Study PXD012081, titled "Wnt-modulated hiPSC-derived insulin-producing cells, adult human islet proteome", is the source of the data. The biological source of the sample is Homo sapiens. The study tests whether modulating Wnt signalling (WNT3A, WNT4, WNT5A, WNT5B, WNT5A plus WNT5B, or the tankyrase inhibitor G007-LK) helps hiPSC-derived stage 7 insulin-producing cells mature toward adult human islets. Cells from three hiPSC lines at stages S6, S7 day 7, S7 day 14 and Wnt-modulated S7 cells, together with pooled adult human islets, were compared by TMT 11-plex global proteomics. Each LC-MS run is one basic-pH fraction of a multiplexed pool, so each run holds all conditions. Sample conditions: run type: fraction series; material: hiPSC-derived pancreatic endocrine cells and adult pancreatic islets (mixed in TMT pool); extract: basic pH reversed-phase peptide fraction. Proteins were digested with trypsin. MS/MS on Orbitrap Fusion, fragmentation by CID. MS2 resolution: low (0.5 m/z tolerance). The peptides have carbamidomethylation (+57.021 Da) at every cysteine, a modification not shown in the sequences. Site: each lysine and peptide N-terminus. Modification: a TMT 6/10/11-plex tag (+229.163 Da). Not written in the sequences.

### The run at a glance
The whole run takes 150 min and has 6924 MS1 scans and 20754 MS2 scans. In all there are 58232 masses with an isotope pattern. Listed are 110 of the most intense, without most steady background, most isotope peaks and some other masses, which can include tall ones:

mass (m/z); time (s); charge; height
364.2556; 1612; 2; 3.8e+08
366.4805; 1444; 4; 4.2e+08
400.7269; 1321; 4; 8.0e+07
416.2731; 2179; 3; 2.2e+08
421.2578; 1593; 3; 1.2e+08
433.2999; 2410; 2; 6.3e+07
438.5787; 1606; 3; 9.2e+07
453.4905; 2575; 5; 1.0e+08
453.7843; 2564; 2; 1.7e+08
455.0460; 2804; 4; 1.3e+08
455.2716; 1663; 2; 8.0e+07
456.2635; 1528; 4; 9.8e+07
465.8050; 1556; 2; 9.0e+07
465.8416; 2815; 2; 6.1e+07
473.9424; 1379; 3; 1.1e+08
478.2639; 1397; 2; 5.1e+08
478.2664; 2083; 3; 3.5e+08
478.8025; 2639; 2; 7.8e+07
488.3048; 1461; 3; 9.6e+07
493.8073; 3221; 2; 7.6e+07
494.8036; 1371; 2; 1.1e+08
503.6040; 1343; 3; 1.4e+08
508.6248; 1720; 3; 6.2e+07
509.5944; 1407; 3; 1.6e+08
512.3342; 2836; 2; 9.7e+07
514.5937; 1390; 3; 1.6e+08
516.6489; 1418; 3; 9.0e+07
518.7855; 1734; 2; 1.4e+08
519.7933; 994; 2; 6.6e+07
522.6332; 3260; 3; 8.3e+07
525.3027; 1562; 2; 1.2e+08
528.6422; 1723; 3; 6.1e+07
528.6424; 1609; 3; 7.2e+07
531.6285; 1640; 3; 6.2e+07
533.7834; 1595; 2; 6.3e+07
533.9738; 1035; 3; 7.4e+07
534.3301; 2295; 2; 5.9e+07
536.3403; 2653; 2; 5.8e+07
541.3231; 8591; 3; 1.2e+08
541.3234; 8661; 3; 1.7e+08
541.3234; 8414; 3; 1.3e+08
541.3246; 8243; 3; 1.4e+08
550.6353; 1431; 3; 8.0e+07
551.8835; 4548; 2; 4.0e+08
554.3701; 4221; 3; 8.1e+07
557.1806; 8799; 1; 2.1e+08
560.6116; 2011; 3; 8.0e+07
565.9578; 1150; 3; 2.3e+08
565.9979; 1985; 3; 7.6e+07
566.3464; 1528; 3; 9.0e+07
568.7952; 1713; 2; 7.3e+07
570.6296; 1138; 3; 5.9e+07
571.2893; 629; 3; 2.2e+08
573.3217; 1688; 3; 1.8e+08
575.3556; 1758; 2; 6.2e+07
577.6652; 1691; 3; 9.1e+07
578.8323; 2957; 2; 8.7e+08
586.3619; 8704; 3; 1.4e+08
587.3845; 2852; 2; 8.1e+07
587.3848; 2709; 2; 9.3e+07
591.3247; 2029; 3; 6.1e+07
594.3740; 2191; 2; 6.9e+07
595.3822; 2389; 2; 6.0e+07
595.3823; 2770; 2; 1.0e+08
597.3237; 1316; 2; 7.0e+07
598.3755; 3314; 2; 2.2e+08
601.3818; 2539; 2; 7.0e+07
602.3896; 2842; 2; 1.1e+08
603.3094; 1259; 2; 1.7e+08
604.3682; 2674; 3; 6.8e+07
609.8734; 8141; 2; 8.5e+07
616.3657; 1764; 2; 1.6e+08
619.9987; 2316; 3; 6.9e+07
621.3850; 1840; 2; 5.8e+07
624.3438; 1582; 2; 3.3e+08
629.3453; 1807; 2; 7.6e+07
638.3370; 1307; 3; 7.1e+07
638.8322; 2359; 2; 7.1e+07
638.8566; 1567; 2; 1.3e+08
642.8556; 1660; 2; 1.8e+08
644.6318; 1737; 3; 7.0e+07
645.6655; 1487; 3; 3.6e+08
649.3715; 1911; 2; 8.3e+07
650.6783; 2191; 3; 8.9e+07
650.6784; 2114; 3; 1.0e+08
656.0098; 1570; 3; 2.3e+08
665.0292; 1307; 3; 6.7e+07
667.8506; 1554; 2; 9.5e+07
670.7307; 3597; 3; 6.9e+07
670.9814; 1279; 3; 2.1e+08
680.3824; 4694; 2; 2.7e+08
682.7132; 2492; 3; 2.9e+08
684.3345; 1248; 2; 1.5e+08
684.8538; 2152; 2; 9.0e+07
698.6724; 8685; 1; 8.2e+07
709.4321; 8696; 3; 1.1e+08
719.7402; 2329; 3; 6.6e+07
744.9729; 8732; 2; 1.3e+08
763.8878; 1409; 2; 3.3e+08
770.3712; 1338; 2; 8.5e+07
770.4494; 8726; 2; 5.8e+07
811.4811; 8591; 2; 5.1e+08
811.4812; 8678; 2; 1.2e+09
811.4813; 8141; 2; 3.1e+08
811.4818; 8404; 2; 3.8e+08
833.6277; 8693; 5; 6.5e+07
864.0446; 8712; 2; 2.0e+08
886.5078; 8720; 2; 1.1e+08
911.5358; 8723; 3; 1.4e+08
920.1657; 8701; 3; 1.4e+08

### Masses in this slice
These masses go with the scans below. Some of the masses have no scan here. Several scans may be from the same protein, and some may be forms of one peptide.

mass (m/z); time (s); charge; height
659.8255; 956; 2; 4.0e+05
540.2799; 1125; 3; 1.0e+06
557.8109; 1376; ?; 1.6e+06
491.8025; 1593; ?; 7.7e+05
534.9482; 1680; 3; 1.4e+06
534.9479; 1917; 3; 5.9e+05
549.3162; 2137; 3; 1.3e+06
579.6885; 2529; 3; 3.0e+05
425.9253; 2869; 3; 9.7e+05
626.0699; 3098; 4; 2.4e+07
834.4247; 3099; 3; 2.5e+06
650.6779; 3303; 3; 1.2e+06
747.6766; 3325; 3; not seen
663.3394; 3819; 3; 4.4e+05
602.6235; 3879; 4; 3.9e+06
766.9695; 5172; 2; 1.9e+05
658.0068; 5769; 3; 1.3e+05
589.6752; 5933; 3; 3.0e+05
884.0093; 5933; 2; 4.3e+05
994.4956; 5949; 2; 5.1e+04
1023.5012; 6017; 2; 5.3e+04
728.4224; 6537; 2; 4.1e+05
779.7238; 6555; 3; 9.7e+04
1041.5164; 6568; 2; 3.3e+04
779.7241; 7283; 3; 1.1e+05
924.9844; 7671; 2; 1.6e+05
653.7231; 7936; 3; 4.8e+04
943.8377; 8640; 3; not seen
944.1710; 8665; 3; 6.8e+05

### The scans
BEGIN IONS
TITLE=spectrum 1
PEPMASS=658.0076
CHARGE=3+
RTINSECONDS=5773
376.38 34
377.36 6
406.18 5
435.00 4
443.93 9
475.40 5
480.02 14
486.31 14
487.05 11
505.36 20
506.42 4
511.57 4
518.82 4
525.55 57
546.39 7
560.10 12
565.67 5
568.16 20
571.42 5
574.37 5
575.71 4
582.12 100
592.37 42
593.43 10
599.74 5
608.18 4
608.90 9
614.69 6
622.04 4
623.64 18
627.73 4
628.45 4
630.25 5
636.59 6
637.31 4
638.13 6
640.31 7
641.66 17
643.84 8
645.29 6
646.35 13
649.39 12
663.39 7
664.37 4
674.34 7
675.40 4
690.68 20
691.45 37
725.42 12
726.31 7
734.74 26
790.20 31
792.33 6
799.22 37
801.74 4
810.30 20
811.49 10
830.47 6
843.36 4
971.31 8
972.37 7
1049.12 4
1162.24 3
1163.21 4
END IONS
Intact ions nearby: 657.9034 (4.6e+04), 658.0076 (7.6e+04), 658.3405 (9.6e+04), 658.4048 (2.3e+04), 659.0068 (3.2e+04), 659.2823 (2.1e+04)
Call: HMEVCYIFASEK
Confidence: almost certain, 99%
Assignments:
* 376.38 = y1
* 505.36 = y2
* 592.37 = y3
* 663.39 = y4
* 810.30 = y5
* 623.64 = y8++
* 443.93 = b5++
* 525.55 = b6++
* 582.12 = b7++
* 690.68 = b9++
* 734.74 = b10++
* 799.22 = b11++
* 574.37 = y3-H2O
* 725.42 = b10-H2O++
* 790.20 = b11-H2O++
* 646.35 = y4-NH3 or b8-H2O++
* 377.36 = y1 iso1
* 506.42 = y2 iso1
* 593.43 = y3 iso1
* 664.37 = y4 iso1
* 811.49 = y5 iso1

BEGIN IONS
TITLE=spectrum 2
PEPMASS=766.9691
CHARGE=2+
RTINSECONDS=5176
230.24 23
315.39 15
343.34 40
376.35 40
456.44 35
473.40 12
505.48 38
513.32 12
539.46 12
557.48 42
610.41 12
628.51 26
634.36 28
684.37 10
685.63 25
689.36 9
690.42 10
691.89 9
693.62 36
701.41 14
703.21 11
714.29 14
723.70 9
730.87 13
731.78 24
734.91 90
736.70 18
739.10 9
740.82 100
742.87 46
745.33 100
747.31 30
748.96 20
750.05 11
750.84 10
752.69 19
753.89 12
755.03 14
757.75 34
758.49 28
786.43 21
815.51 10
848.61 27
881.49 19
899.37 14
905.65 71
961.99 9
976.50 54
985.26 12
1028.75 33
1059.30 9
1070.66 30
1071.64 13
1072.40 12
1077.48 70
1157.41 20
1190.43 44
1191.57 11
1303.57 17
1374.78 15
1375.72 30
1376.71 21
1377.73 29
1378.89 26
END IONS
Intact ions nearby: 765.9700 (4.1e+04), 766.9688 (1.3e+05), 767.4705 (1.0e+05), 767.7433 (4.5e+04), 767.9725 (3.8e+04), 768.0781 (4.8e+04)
Call: LLTAGTIEEK
Confidence: almost certain, 99%
Assignments:
* 376.35 = y1
* 505.48 = y2
* 634.36 = y3
* 747.31 = y4
* 848.61 = y5
* 905.65 = y6
* 976.50 = y7
* 1077.48 = y8
* 1190.43 = y9
* 343.34 = b1
* 456.44 = b2
* 557.48 = b3
* 628.51 = b4
* 685.63 = b5
* 786.43 = b6
* 1028.75 = b8
* 610.41 = b4-H2O
* 881.49 = b7-H2O
* 315.39 = a1
* 539.46 = b3-H2O or y8++
* 757.75 = precursor-H2O++
* 1191.57 = y9 iso1

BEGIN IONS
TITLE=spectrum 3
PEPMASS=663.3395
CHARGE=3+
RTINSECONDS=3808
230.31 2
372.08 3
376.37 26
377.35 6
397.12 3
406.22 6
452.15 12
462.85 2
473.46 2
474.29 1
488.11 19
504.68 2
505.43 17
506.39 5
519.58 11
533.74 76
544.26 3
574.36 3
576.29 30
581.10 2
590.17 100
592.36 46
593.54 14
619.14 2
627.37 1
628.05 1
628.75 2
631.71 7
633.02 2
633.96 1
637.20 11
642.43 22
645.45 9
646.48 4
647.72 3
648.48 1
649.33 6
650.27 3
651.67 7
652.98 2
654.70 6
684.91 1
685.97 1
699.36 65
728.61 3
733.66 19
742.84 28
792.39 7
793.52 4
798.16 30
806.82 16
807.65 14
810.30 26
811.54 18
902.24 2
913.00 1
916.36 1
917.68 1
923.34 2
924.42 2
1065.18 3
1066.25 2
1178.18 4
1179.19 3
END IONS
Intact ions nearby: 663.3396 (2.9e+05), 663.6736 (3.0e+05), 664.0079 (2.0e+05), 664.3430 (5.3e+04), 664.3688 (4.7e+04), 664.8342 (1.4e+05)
Relative to scan 1, this peptide measures about 16.00 Da heavier. Shared peaks include that scan's y1, y2, y3 and y5. Moved by the same mass, divided by the ion's charge: scan 1's b5++ to 452.15, b7++ to 590.17, b10++ to 742.84, b11++ to 806.82.
Call: HM(+15.99)EVCYIFASEK
Confidence: almost certain, 99%
Assignments:
* 376.37 = y1
* 505.43 = y2
* 592.36 = y3
* 810.30 = y5
* 544.26 = y7++
* 452.15 = b5++
* 590.17 = b7++
* 742.84 = b10++
* 806.82 = b11++
* 574.36 = y3-H2O
* 645.45 = y4-H2O
* 792.39 = y5-H2O
* 733.66 = b10-H2O++
* 798.16 = b11-H2O++
* 377.35 = y1 iso1
* 506.39 = y2 iso1
* 593.54 = y3 iso1

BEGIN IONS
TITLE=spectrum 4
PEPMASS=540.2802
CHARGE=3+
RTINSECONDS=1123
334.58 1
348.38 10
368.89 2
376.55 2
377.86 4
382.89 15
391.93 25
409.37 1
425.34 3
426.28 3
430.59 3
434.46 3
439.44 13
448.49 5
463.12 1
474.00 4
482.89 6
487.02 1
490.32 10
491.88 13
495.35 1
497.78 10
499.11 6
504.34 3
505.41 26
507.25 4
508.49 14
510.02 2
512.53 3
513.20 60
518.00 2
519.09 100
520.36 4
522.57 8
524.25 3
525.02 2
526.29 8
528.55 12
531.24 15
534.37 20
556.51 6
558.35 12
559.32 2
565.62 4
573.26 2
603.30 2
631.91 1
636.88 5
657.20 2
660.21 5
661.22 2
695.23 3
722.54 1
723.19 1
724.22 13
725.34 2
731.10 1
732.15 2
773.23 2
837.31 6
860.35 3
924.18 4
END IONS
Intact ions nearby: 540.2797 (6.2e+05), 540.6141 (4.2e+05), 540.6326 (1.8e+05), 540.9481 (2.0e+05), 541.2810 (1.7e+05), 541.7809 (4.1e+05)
Call: SIQHSISM(+15.99)PAM(+15.99)R
Confidence: almost certain, 99%
Assignments:
* 490.32 = y4
* 724.22 = y6
* 837.31 = y7
* 531.24 = y9++
* 558.35 = b3
* 695.23 = b4
* 348.38 = b4++
* 391.93 = b5++
* 491.88 = b7++
* 439.44 = b6-H2O++
* 534.37 = precursor-H2O+++
* 559.32 = b3 iso1
* 725.34 = y6 iso1

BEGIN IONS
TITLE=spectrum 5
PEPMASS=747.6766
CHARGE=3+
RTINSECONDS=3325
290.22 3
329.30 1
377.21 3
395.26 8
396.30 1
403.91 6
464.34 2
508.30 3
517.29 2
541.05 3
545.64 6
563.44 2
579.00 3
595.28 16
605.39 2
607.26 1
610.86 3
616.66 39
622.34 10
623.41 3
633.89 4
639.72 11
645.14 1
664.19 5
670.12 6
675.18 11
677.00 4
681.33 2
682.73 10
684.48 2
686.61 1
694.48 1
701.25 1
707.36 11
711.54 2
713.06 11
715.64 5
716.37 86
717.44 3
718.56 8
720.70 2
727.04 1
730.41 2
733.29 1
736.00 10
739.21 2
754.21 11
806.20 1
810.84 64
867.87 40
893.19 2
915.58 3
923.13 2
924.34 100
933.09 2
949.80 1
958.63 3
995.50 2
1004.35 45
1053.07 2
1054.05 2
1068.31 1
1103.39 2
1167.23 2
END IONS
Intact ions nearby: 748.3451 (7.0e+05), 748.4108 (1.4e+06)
Call: GEMSRP(+15.99)GEVCSALNLCES
Confidence: highly likely, 85%
Other possibilities: GEM(+15.99)SRPGEVCSALNLCES (less likely, 15%)
Assignments (first sequence):
* 395.26 = y3
* 508.30 = y4
* 622.34 = y5
* 595.28 = b9++
* 675.18 = b10++
* 754.21 = b12++
* 810.84 = b13++
* 867.87 = b14++
* 924.34 = b15++
* 1004.35 = b16++
* 377.21 = y3-H2O
* 396.30 = y3 iso1
* 623.41 = y5 iso1

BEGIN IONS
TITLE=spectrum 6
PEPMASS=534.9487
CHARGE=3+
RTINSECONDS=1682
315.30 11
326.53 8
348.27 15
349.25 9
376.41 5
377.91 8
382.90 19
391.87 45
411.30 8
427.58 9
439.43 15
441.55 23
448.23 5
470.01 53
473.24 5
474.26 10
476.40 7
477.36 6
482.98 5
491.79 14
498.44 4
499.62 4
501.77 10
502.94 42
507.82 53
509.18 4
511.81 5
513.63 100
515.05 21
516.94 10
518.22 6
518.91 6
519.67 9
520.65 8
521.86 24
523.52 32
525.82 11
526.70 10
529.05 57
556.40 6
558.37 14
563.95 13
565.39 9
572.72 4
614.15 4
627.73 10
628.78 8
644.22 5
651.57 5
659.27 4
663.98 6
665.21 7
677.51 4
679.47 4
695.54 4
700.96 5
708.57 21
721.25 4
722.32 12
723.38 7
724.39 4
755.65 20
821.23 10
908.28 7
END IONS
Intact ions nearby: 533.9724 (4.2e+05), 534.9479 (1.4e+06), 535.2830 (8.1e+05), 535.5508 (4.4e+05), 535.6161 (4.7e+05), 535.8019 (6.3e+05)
Compared with scan 4, this peptide measures about 15.99 Da lighter. Recurring here: that scan's b3, b4, b4++ and b7++. Moved by the same mass, divided by the ion's charge: scan 4's y4 to 474.26, y7 to 821.23, y9++ to 523.52.
Call: SIQHSISM(+15.99)PAMR
Confidence: highly likely, 90%
Other possibilities: SIQHSISMPAM(+15.99)R (less likely, 5%)
Assignments (first sequence):
* 474.26 = y4
* 821.23 = y7
* 411.30 = y7++
* 523.52 = y9++
* 558.37 = b3
* 695.54 = b4
* 348.27 = b4++
* 448.23 = b6++
* 491.79 = b7++
* 565.39 = b8++
* 439.43 = b6-H2O++
* 391.87 = b5++ or y10+++
* 529.05 = precursor-H2O+++

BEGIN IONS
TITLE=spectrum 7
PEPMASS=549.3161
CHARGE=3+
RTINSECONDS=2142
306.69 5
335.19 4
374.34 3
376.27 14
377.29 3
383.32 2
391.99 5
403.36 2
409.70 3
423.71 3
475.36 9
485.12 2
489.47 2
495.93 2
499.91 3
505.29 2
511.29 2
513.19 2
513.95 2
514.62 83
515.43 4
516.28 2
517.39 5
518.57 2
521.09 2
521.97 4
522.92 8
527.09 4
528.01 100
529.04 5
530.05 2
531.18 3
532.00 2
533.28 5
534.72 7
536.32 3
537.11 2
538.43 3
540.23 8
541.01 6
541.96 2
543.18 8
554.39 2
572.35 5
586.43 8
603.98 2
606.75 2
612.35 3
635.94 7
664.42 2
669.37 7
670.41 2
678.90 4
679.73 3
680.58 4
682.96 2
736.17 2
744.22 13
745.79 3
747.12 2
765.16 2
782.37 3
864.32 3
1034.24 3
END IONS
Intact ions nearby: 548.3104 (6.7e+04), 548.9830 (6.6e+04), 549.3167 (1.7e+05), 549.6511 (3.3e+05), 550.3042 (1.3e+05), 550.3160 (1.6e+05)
Call: TGEM(+15.99)TVLGHVK
Confidence: almost certain, 99%
Assignments:
* 376.27 = y1
* 475.36 = y2
* 612.35 = y3
* 669.37 = y4
* 782.37 = y5
* 391.99 = y5++
* 517.39 = b3
* 864.32 = b6
* 586.43 = b9++
* 635.94 = b10++
* 377.29 = y1 iso1
* 518.57 = b3 iso1
* 670.41 = y4 iso1

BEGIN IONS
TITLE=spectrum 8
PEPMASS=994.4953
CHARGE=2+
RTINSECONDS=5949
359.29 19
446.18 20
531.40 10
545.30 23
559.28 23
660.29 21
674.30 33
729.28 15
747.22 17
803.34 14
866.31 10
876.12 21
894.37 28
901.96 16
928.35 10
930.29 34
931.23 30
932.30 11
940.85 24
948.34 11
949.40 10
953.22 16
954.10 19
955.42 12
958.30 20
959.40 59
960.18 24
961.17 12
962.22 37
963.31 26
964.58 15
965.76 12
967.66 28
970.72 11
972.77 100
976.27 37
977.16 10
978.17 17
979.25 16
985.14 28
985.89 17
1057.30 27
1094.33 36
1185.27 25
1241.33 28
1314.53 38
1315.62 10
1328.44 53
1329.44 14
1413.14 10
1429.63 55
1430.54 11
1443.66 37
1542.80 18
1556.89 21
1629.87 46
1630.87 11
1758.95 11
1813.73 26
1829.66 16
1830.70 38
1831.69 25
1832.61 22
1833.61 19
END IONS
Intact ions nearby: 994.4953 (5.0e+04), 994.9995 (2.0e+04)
Call: ESLTSFYQEEIQER
Confidence: almost certain, 99%
Assignments:
* 545.30 = y4
* 674.30 = y5
* 803.34 = y6
* 1094.33 = y8
* 1241.33 = y9
* 1328.44 = y10
* 1429.63 = y11
* 1542.80 = y12
* 1629.87 = y13
* 359.29 = b1
* 446.18 = b2
* 559.28 = b3
* 660.29 = b4
* 747.22 = b5
* 894.37 = b6
* 1057.30 = b7
* 1314.53 = b9
* 1443.66 = b10
* 1813.73 = b13
* 729.28 = b5-H2O
* 531.40 = a3
* 866.31 = a6
* 1315.62 = b9 iso1
* 1329.44 = y10 iso1
* 1430.54 = y11 iso1
* 1630.87 = y13 iso1

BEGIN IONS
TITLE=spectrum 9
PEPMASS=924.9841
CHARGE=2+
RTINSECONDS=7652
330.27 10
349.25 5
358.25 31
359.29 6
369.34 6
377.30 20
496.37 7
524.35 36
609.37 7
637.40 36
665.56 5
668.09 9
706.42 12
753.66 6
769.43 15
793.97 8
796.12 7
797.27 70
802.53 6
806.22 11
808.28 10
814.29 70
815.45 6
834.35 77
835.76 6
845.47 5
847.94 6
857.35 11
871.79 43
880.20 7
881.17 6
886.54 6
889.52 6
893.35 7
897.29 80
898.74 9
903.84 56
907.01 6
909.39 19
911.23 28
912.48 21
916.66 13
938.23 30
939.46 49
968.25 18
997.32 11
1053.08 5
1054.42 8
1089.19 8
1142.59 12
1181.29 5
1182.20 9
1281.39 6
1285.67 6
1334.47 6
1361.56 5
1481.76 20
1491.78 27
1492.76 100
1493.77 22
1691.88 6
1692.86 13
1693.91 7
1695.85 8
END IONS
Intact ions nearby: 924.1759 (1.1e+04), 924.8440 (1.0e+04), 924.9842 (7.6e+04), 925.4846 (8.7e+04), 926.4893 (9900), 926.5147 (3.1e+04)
Call: QPNVQDFQFFPPR
Confidence: highly likely, 90%
Assignments:
* 369.34 = y3
* 938.23 = y7
* 1181.29 = y9
* 1491.78 = y12
* 358.25 = b1
* 668.09 = b4
* 911.23 = b6
* 893.35 = b6-H2O
* 330.27 = a1
* 359.29 = b1 iso1

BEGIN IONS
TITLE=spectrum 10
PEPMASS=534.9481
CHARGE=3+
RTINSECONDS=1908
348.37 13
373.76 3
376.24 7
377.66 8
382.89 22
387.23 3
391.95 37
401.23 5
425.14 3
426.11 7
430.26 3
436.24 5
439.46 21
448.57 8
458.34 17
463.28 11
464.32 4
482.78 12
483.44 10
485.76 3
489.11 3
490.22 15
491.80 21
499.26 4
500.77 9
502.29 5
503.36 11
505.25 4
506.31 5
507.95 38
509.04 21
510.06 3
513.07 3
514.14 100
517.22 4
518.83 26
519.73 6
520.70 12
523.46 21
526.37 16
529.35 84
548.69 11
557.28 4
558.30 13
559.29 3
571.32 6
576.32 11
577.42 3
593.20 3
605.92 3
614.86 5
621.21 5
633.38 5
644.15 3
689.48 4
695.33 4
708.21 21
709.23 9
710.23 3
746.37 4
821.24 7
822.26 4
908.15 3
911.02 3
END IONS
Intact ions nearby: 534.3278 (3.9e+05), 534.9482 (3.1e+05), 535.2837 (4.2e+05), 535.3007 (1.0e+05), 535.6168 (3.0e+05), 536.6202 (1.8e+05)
The same precursor as scan 6, but 4 min later. A modification may sit on another residue here, which would move the fragments between the two sites. Recurring here: scan 6's b3, b4, b4++, b7++, y7 and y9++.
Call: SIQHSISMPAM(+15.99)R
Confidence: almost certain, 99%
Assignments:
* 490.22 = y4
* 621.21 = y5
* 708.21 = y6
* 821.24 = y7
* 523.46 = y9++
* 430.26 = b2
* 558.30 = b3
* 695.33 = b4
* 348.37 = b4++
* 491.80 = b7++
* 439.46 = b6-H2O++
* 482.78 = b7-H2O++
* 391.95 = b5++ or y10+++
* 529.35 = precursor-H2O+++
* 559.29 = b3 iso1
* 709.23 = y6 iso1
* 822.26 = y7 iso1

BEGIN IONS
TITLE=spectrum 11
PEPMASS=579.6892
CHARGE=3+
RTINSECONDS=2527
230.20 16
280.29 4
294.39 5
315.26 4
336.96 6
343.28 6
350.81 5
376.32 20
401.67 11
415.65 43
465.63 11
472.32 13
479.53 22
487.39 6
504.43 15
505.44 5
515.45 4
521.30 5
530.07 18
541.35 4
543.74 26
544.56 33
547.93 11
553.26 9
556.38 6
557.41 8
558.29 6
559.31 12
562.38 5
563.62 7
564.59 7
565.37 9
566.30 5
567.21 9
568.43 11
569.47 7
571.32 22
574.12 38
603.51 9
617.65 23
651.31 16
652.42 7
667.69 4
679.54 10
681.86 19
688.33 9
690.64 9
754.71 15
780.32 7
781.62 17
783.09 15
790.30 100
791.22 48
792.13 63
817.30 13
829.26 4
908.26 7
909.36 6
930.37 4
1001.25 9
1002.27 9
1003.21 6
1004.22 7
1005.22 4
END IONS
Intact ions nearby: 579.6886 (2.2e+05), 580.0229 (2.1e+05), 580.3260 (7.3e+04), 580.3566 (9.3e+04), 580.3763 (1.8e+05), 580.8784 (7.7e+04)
Call: KLEQEFQK
Confidence: almost certain, 99%
Assignments:
* 376.32 = y1
* 504.43 = y2
* 651.31 = y3
* 294.39 = b1++
* 350.81 = b2++
* 415.65 = b3++
* 479.53 = b4++
* 543.74 = b5++
* 617.65 = b6++
* 681.86 = b7++
* 487.39 = y2-NH3
* 574.12 = precursor-H2O+++
* 505.44 = y2 iso1
* 652.42 = y3 iso1

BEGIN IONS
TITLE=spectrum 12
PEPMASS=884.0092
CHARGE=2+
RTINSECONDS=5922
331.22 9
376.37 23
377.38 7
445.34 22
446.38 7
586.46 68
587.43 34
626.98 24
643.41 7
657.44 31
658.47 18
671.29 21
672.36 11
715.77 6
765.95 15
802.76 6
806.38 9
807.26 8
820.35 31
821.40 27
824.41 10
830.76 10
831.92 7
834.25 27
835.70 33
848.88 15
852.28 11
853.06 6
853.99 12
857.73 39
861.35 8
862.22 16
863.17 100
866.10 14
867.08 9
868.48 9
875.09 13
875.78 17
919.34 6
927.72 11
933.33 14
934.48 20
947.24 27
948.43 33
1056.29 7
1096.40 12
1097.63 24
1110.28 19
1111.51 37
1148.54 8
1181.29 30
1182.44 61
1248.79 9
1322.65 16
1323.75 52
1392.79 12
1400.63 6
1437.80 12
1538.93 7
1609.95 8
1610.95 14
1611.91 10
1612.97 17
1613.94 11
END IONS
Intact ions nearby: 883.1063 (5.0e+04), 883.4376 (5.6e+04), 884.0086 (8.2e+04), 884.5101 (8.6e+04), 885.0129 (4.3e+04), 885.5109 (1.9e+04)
Call: TNPEYIYAPLK
Confidence: almost certain, 99%
Assignments:
* 376.37 = y1
* 586.46 = y3
* 657.44 = y4
* 820.35 = y5
* 933.33 = y6
* 1096.40 = y7
* 1322.65 = y9
* 331.22 = b1
* 445.34 = b2
* 671.29 = b4
* 834.25 = b5
* 947.24 = b6
* 1110.28 = b7
* 1181.29 = b8
* 643.41 = a4
* 919.34 = a6
* 875.09 = precursor-H2O++
* 377.38 = y1 iso1
* 446.38 = b2 iso1
* 587.43 = y3 iso1
* 672.36 = b4 iso1

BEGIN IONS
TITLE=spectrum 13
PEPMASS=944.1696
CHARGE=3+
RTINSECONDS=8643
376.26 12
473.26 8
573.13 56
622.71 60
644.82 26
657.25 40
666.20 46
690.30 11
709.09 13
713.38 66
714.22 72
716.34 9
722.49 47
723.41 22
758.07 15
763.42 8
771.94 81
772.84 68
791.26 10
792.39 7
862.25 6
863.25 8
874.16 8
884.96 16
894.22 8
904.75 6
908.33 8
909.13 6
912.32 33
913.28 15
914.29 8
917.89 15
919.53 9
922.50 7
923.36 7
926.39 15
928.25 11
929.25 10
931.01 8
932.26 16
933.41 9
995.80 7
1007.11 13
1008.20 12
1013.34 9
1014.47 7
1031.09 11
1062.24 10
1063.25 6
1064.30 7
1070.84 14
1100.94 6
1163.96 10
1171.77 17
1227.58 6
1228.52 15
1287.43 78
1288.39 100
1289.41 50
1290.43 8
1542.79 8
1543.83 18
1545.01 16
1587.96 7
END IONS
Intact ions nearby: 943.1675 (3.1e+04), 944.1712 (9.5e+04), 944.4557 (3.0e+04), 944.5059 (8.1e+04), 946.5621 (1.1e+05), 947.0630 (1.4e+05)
Call: ENFCNIHVSLVPQ(+0.98)LSATGEQK
Confidence: about even, 55%
Other possibilities: ENFCN(+0.98)IHVSLVPQLSATGEQK (less likely, 10%); ENFCNIHVSLVPQLSATGEQK at M+1 (less likely, 10%); anything else (less likely, 25%)
Assignments (first sequence):
* 376.26 = y1
* 690.30 = y4
* 791.26 = y5
* 862.25 = y6
* 644.82 = y10++
* 1587.96 = y13
* 912.32 = y15++
* 473.26 = b2
* 894.22 = b5
* 573.13 = b7++
* 622.71 = b8++
* 666.20 = b9++
* 722.49 = b10++
* 1542.79 = b11
* 771.94 = b11++
* 884.96 = b13++
* 1163.96 = b19++
* 713.38 = b10-H2O++
* 1062.24 = b17-H2O++

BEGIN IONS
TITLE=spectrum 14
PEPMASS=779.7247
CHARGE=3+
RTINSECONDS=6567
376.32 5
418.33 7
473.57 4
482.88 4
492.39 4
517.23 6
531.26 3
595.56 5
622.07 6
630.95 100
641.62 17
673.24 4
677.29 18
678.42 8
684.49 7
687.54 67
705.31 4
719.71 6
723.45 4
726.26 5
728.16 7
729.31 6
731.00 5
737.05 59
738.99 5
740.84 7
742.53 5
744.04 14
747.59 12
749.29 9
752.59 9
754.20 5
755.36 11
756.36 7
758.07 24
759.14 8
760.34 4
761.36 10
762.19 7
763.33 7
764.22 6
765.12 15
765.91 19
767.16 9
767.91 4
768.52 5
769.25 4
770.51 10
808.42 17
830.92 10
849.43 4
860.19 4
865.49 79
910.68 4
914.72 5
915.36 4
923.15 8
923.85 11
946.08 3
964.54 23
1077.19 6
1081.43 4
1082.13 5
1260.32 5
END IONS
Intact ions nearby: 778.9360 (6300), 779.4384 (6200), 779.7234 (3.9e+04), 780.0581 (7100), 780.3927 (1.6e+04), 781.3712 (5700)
Call: GQLITGM(+15.99)DQALVGMCVNER
Confidence: almost certain, 99%
Assignments:
* 418.33 = y3
* 677.29 = y5
* 808.42 = y6
* 865.49 = y7
* 964.54 = y8
* 482.88 = y8++
* 641.62 = b4
* 742.53 = b5
* 595.56 = b9++
* 630.95 = b10++
* 687.54 = b11++
* 737.05 = b12++
* 765.91 = b13++
* 830.92 = b14++
* 1082.13 = b18++
* 678.42 = y5 iso1

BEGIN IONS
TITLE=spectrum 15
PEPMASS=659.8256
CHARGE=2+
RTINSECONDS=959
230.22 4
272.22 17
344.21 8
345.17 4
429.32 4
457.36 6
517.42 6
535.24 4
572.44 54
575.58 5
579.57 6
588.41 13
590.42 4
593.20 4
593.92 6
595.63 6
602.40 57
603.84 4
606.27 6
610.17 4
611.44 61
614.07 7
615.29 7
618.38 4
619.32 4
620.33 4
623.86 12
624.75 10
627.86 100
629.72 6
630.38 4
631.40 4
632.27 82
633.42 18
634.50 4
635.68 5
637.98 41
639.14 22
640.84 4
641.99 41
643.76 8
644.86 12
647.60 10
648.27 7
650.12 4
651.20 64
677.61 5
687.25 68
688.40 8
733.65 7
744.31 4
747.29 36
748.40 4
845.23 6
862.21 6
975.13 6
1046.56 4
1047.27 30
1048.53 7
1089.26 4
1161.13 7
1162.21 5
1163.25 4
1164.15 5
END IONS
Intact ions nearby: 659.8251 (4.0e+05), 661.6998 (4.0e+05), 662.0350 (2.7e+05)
Call: NIDDGTSDRP
Confidence: almost certain, 99%
Assignments:
* 272.22 = y2
* 632.27 = y6
* 747.29 = y7
* 862.21 = y8
* 344.21 = b1
* 457.36 = b2
* 572.44 = b3
* 687.25 = b4
* 744.31 = b5
* 1047.27 = b8
* 602.40 = b9++
* 429.32 = a2
* 651.20 = precursor-H2O++
* 633.42 = y6 iso1
* 688.40 = b4 iso1
* 748.40 = y7 iso1

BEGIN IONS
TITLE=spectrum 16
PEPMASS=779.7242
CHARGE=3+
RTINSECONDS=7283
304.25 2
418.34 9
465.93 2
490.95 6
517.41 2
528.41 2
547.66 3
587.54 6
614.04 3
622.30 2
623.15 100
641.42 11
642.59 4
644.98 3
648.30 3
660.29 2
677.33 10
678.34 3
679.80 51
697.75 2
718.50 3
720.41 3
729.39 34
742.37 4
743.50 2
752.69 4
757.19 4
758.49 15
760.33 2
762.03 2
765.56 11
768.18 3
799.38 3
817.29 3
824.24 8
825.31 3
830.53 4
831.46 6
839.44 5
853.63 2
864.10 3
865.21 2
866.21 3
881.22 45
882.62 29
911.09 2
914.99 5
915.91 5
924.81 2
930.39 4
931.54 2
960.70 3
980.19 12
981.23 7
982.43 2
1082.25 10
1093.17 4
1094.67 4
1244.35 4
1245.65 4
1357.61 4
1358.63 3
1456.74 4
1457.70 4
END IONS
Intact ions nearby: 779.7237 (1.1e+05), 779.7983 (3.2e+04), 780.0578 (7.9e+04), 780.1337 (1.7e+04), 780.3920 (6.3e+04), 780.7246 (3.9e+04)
The same precursor as scan 14, but 12 min later. A modification may sit on another residue here, which would move the fragments between the two sites. Shared peaks include scan 14's b4, b5, b18++, y3 and y5.
Call: GQLITGMDQALVGM(+15.99)CVNER
Confidence: almost certain, 99%
Assignments:
* 304.25 = y2
* 418.34 = y3
* 677.33 = y5
* 824.24 = y6
* 881.22 = y7
* 980.19 = y8
* 528.41 = b3
* 641.42 = b4
* 742.37 = b5
* 799.38 = b6
* 930.39 = b7
* 623.15 = b10++
* 1357.61 = b11
* 679.80 = b11++
* 1456.74 = b12
* 729.39 = b12++
* 911.09 = b15++
* 1082.25 = b18++
* 642.59 = b4 iso1
* 678.34 = y5 iso1
* 743.50 = b5 iso1
* 825.31 = y6 iso1
* 931.54 = b7 iso1
* 981.23 = y8 iso1
* 1358.63 = b11 iso1
* 1457.70 = b12 iso1

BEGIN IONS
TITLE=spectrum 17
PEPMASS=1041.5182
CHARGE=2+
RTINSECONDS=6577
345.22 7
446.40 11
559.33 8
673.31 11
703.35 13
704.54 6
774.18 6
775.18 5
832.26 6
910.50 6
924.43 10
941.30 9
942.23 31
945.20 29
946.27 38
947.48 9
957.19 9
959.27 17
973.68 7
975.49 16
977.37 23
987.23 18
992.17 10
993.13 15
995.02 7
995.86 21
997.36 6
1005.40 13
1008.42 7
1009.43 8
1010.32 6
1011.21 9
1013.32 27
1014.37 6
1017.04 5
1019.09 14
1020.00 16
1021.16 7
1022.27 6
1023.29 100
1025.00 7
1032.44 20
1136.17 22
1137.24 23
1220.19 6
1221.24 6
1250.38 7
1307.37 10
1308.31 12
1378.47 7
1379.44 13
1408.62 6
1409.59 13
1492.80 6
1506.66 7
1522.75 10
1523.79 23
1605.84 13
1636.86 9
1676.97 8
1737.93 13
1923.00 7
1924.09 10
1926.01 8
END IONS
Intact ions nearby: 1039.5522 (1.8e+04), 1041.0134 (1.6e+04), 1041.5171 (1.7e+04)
Call: unassigned

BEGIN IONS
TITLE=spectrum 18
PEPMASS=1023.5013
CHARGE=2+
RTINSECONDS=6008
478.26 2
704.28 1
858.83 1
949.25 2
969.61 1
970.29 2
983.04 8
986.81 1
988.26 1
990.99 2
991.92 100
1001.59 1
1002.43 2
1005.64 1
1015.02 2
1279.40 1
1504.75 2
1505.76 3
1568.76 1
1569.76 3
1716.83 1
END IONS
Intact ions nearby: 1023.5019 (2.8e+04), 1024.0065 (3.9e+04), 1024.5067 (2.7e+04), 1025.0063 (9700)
Call: TFPEM(+15.99)QFFQQENVR
Confidence: about even, 60%
Other possibilities: anything else (about even, 40%)
Assignments:
* 478.26 = b2

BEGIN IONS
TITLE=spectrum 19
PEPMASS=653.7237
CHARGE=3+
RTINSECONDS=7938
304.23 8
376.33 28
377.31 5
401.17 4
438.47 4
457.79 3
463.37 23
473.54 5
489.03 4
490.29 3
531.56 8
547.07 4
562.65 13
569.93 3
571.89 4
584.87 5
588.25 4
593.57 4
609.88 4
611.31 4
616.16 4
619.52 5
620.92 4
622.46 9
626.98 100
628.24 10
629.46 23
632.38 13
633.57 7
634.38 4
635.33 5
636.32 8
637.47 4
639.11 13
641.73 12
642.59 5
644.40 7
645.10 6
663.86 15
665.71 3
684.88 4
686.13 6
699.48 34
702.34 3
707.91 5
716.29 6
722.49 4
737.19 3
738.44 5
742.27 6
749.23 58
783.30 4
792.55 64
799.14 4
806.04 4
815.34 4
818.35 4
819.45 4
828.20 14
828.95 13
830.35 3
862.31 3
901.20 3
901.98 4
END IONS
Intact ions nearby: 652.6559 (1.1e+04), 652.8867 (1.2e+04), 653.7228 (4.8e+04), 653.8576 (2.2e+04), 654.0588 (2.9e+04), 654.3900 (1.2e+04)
Call: KTLLVEDILGDER
Confidence: highly likely, 95%
Assignments:
* 304.23 = y2
* 702.34 = y6
* 636.32 = y11++
* 629.46 = b7++

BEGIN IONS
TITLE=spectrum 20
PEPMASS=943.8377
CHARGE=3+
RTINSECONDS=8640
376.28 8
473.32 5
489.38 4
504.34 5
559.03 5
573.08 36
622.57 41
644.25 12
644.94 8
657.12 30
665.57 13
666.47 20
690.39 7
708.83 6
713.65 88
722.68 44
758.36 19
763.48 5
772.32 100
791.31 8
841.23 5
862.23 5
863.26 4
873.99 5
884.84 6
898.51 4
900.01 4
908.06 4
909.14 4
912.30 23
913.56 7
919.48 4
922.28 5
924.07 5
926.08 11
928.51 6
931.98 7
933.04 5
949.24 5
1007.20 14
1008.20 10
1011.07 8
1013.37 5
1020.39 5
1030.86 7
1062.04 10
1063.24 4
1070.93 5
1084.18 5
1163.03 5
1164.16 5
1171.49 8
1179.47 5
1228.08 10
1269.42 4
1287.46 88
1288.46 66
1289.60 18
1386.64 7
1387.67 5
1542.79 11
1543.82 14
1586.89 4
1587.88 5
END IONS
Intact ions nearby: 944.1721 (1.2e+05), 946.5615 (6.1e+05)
Call: ENFCNIHVSLVPQLSATGEQK
Confidence: almost certain, 99%
Assignments:
* 376.28 = y1
* 504.34 = y2
* 690.39 = y4
* 791.31 = y5
* 862.23 = y6
* 949.24 = y7
* 1287.46 = y10
* 644.25 = y10++
* 1386.64 = y11
* 1586.89 = y13
* 912.30 = y15++
* 473.32 = b2
* 1007.20 = b6
* 573.08 = b7++
* 622.57 = b8++
* 665.57 = b9++
* 722.68 = b10++
* 1542.79 = b11
* 772.32 = b11++
* 1011.07 = b16-H2O++
* 713.65 = b10-H2O++ or b10-NH3++
* 1062.04 = b17-NH3++ or b17-H2O++
* 1008.20 = b6 iso1
* 1288.46 = y10 iso1
* 1387.67 = y11 iso1
* 1587.88 = y13 iso1

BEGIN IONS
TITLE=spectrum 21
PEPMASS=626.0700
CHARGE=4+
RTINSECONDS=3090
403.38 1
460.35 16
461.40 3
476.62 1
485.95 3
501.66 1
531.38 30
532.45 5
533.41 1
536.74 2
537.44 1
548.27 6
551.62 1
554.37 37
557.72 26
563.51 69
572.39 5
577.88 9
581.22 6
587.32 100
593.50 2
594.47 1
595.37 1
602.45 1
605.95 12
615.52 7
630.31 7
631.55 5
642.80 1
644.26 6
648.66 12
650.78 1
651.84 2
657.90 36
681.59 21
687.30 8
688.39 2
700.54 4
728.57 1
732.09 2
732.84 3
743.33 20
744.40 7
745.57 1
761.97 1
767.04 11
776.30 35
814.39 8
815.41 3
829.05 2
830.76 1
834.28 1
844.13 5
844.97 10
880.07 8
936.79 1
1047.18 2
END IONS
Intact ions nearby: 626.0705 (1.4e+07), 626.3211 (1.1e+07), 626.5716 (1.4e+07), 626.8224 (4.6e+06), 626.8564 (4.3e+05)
Call: NIDDGTSDRPYSHALVAGIDR
Confidence: almost certain, 99%
Assignments:
* 460.35 = y4
* 531.38 = y5
* 630.31 = y6
* 743.33 = y7
* 814.39 = y8
* 605.95 = y17+++
* 572.39 = b3
* 687.30 = b4
* 563.51 = b13+++
* 880.07 = b14++
* 657.90 = b16+++
* 681.59 = b17+++
* 554.37 = b3-H2O
* 767.04 = b12-H2O++
* 776.30 = b12++ or b20+++
* 461.40 = y4 iso1
* 532.45 = y5 iso1
* 688.39 = b4 iso1
* 815.41 = y8 iso1

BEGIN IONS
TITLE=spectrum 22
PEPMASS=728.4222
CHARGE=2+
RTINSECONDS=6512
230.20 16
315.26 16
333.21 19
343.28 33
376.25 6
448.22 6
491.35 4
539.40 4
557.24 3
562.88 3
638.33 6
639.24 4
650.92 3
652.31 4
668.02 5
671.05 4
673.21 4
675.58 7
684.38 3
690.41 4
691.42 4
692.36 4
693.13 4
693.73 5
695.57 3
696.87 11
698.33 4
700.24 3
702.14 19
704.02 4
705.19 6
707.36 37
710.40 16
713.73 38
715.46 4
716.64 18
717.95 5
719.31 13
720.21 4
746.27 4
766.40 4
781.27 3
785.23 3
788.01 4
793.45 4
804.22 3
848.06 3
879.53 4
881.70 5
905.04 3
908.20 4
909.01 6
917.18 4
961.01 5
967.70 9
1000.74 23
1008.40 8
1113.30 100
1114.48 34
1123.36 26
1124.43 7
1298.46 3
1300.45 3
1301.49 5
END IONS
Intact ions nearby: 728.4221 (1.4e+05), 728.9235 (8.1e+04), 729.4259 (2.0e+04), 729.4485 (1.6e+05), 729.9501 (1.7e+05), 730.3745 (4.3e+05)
Call: IPVINLEDGTR
Confidence: almost certain, 99%
Assignments:
* 333.21 = y3
* 448.22 = y4
* 804.22 = y7
* 1113.30 = y10
* 557.24 = y10++
* 343.28 = b1
* 539.40 = b3
* 652.31 = b4
* 766.40 = b5
* 879.53 = b6
* 1008.40 = b7
* 1123.36 = b8
* 673.21 = y6-NH3
* 315.26 = a1
* 719.31 = precursor-H2O++
* 1114.48 = y10 iso1
* 1124.43 = b8 iso1

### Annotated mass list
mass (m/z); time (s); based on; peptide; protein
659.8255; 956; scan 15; NIDDGTSDRP; RPL27
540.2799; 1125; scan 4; SIQHSISM(+15.99)PAM(+15.99)R; TPD52 (or a close relative)
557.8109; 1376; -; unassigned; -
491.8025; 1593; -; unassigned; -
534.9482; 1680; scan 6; SIQHSISM(+15.99)PAMR (site uncertain); TPD52 (or a close relative)
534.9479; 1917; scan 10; SIQHSISMPAM(+15.99)R; TPD52 (or a close relative)
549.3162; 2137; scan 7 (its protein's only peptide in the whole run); TGEM(+15.99)TVLGHVK; POLR3D (rests on one peptide)
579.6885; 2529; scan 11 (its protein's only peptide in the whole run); KLEQEFQK; TEX2 (rests on one peptide)
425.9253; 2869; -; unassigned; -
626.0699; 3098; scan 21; NIDDGTSDRPYSHALVAGIDR; RPL27
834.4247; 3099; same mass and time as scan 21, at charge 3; NIDDGTSDRPYSHALVAGIDR; RPL27
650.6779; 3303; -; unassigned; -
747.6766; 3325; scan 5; GEMSRP(+15.99)GEVCSALNLCES (site uncertain); PSAP
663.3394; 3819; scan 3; HM(+15.99)EVCYIFASEK; GEMIN4
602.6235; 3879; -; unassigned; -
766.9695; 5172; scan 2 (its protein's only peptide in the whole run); LLTAGTIEEK; ERCC6 (rests on one peptide)
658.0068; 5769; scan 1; HMEVCYIFASEK; GEMIN4
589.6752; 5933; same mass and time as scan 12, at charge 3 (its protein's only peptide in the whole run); TNPEYIYAPLK; NKRF (rests on one peptide)
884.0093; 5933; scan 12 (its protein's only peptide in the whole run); TNPEYIYAPLK; NKRF (rests on one peptide)
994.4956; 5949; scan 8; ESLTSFYQEEIQER; KIF20A
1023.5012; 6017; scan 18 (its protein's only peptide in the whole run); TFPEM(+15.99)QFFQQENVR (uncertain); TBC1D5, if the peptide is right (rests on one peptide)
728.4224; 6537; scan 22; IPVINLEDGTR; CHD7
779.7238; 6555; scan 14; GQLITGM(+15.99)DQALVGMCVNER; FKBP9
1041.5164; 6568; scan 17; unassigned; -
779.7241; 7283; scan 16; GQLITGMDQALVGM(+15.99)CVNER; FKBP9
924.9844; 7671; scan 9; QPNVQDFQFFPPR; SMARCA5 (or a close relative)
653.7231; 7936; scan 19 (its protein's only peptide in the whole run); KTLLVEDILGDER; PDE10A (rests on one peptide)
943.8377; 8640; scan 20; ENFCNIHVSLVPQLSATGEQK; CTPS2
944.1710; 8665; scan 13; ENFCNIHVSLVPQ(+0.98)LSATGEQK (uncertain); CTPS2, if the peptide is right

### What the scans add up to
- Scans 15 and 21: 2 peptides of Large ribosomal subunit protein eL27 (RPL27, P61353). These scans cover residues 28-48 of its 136 residues.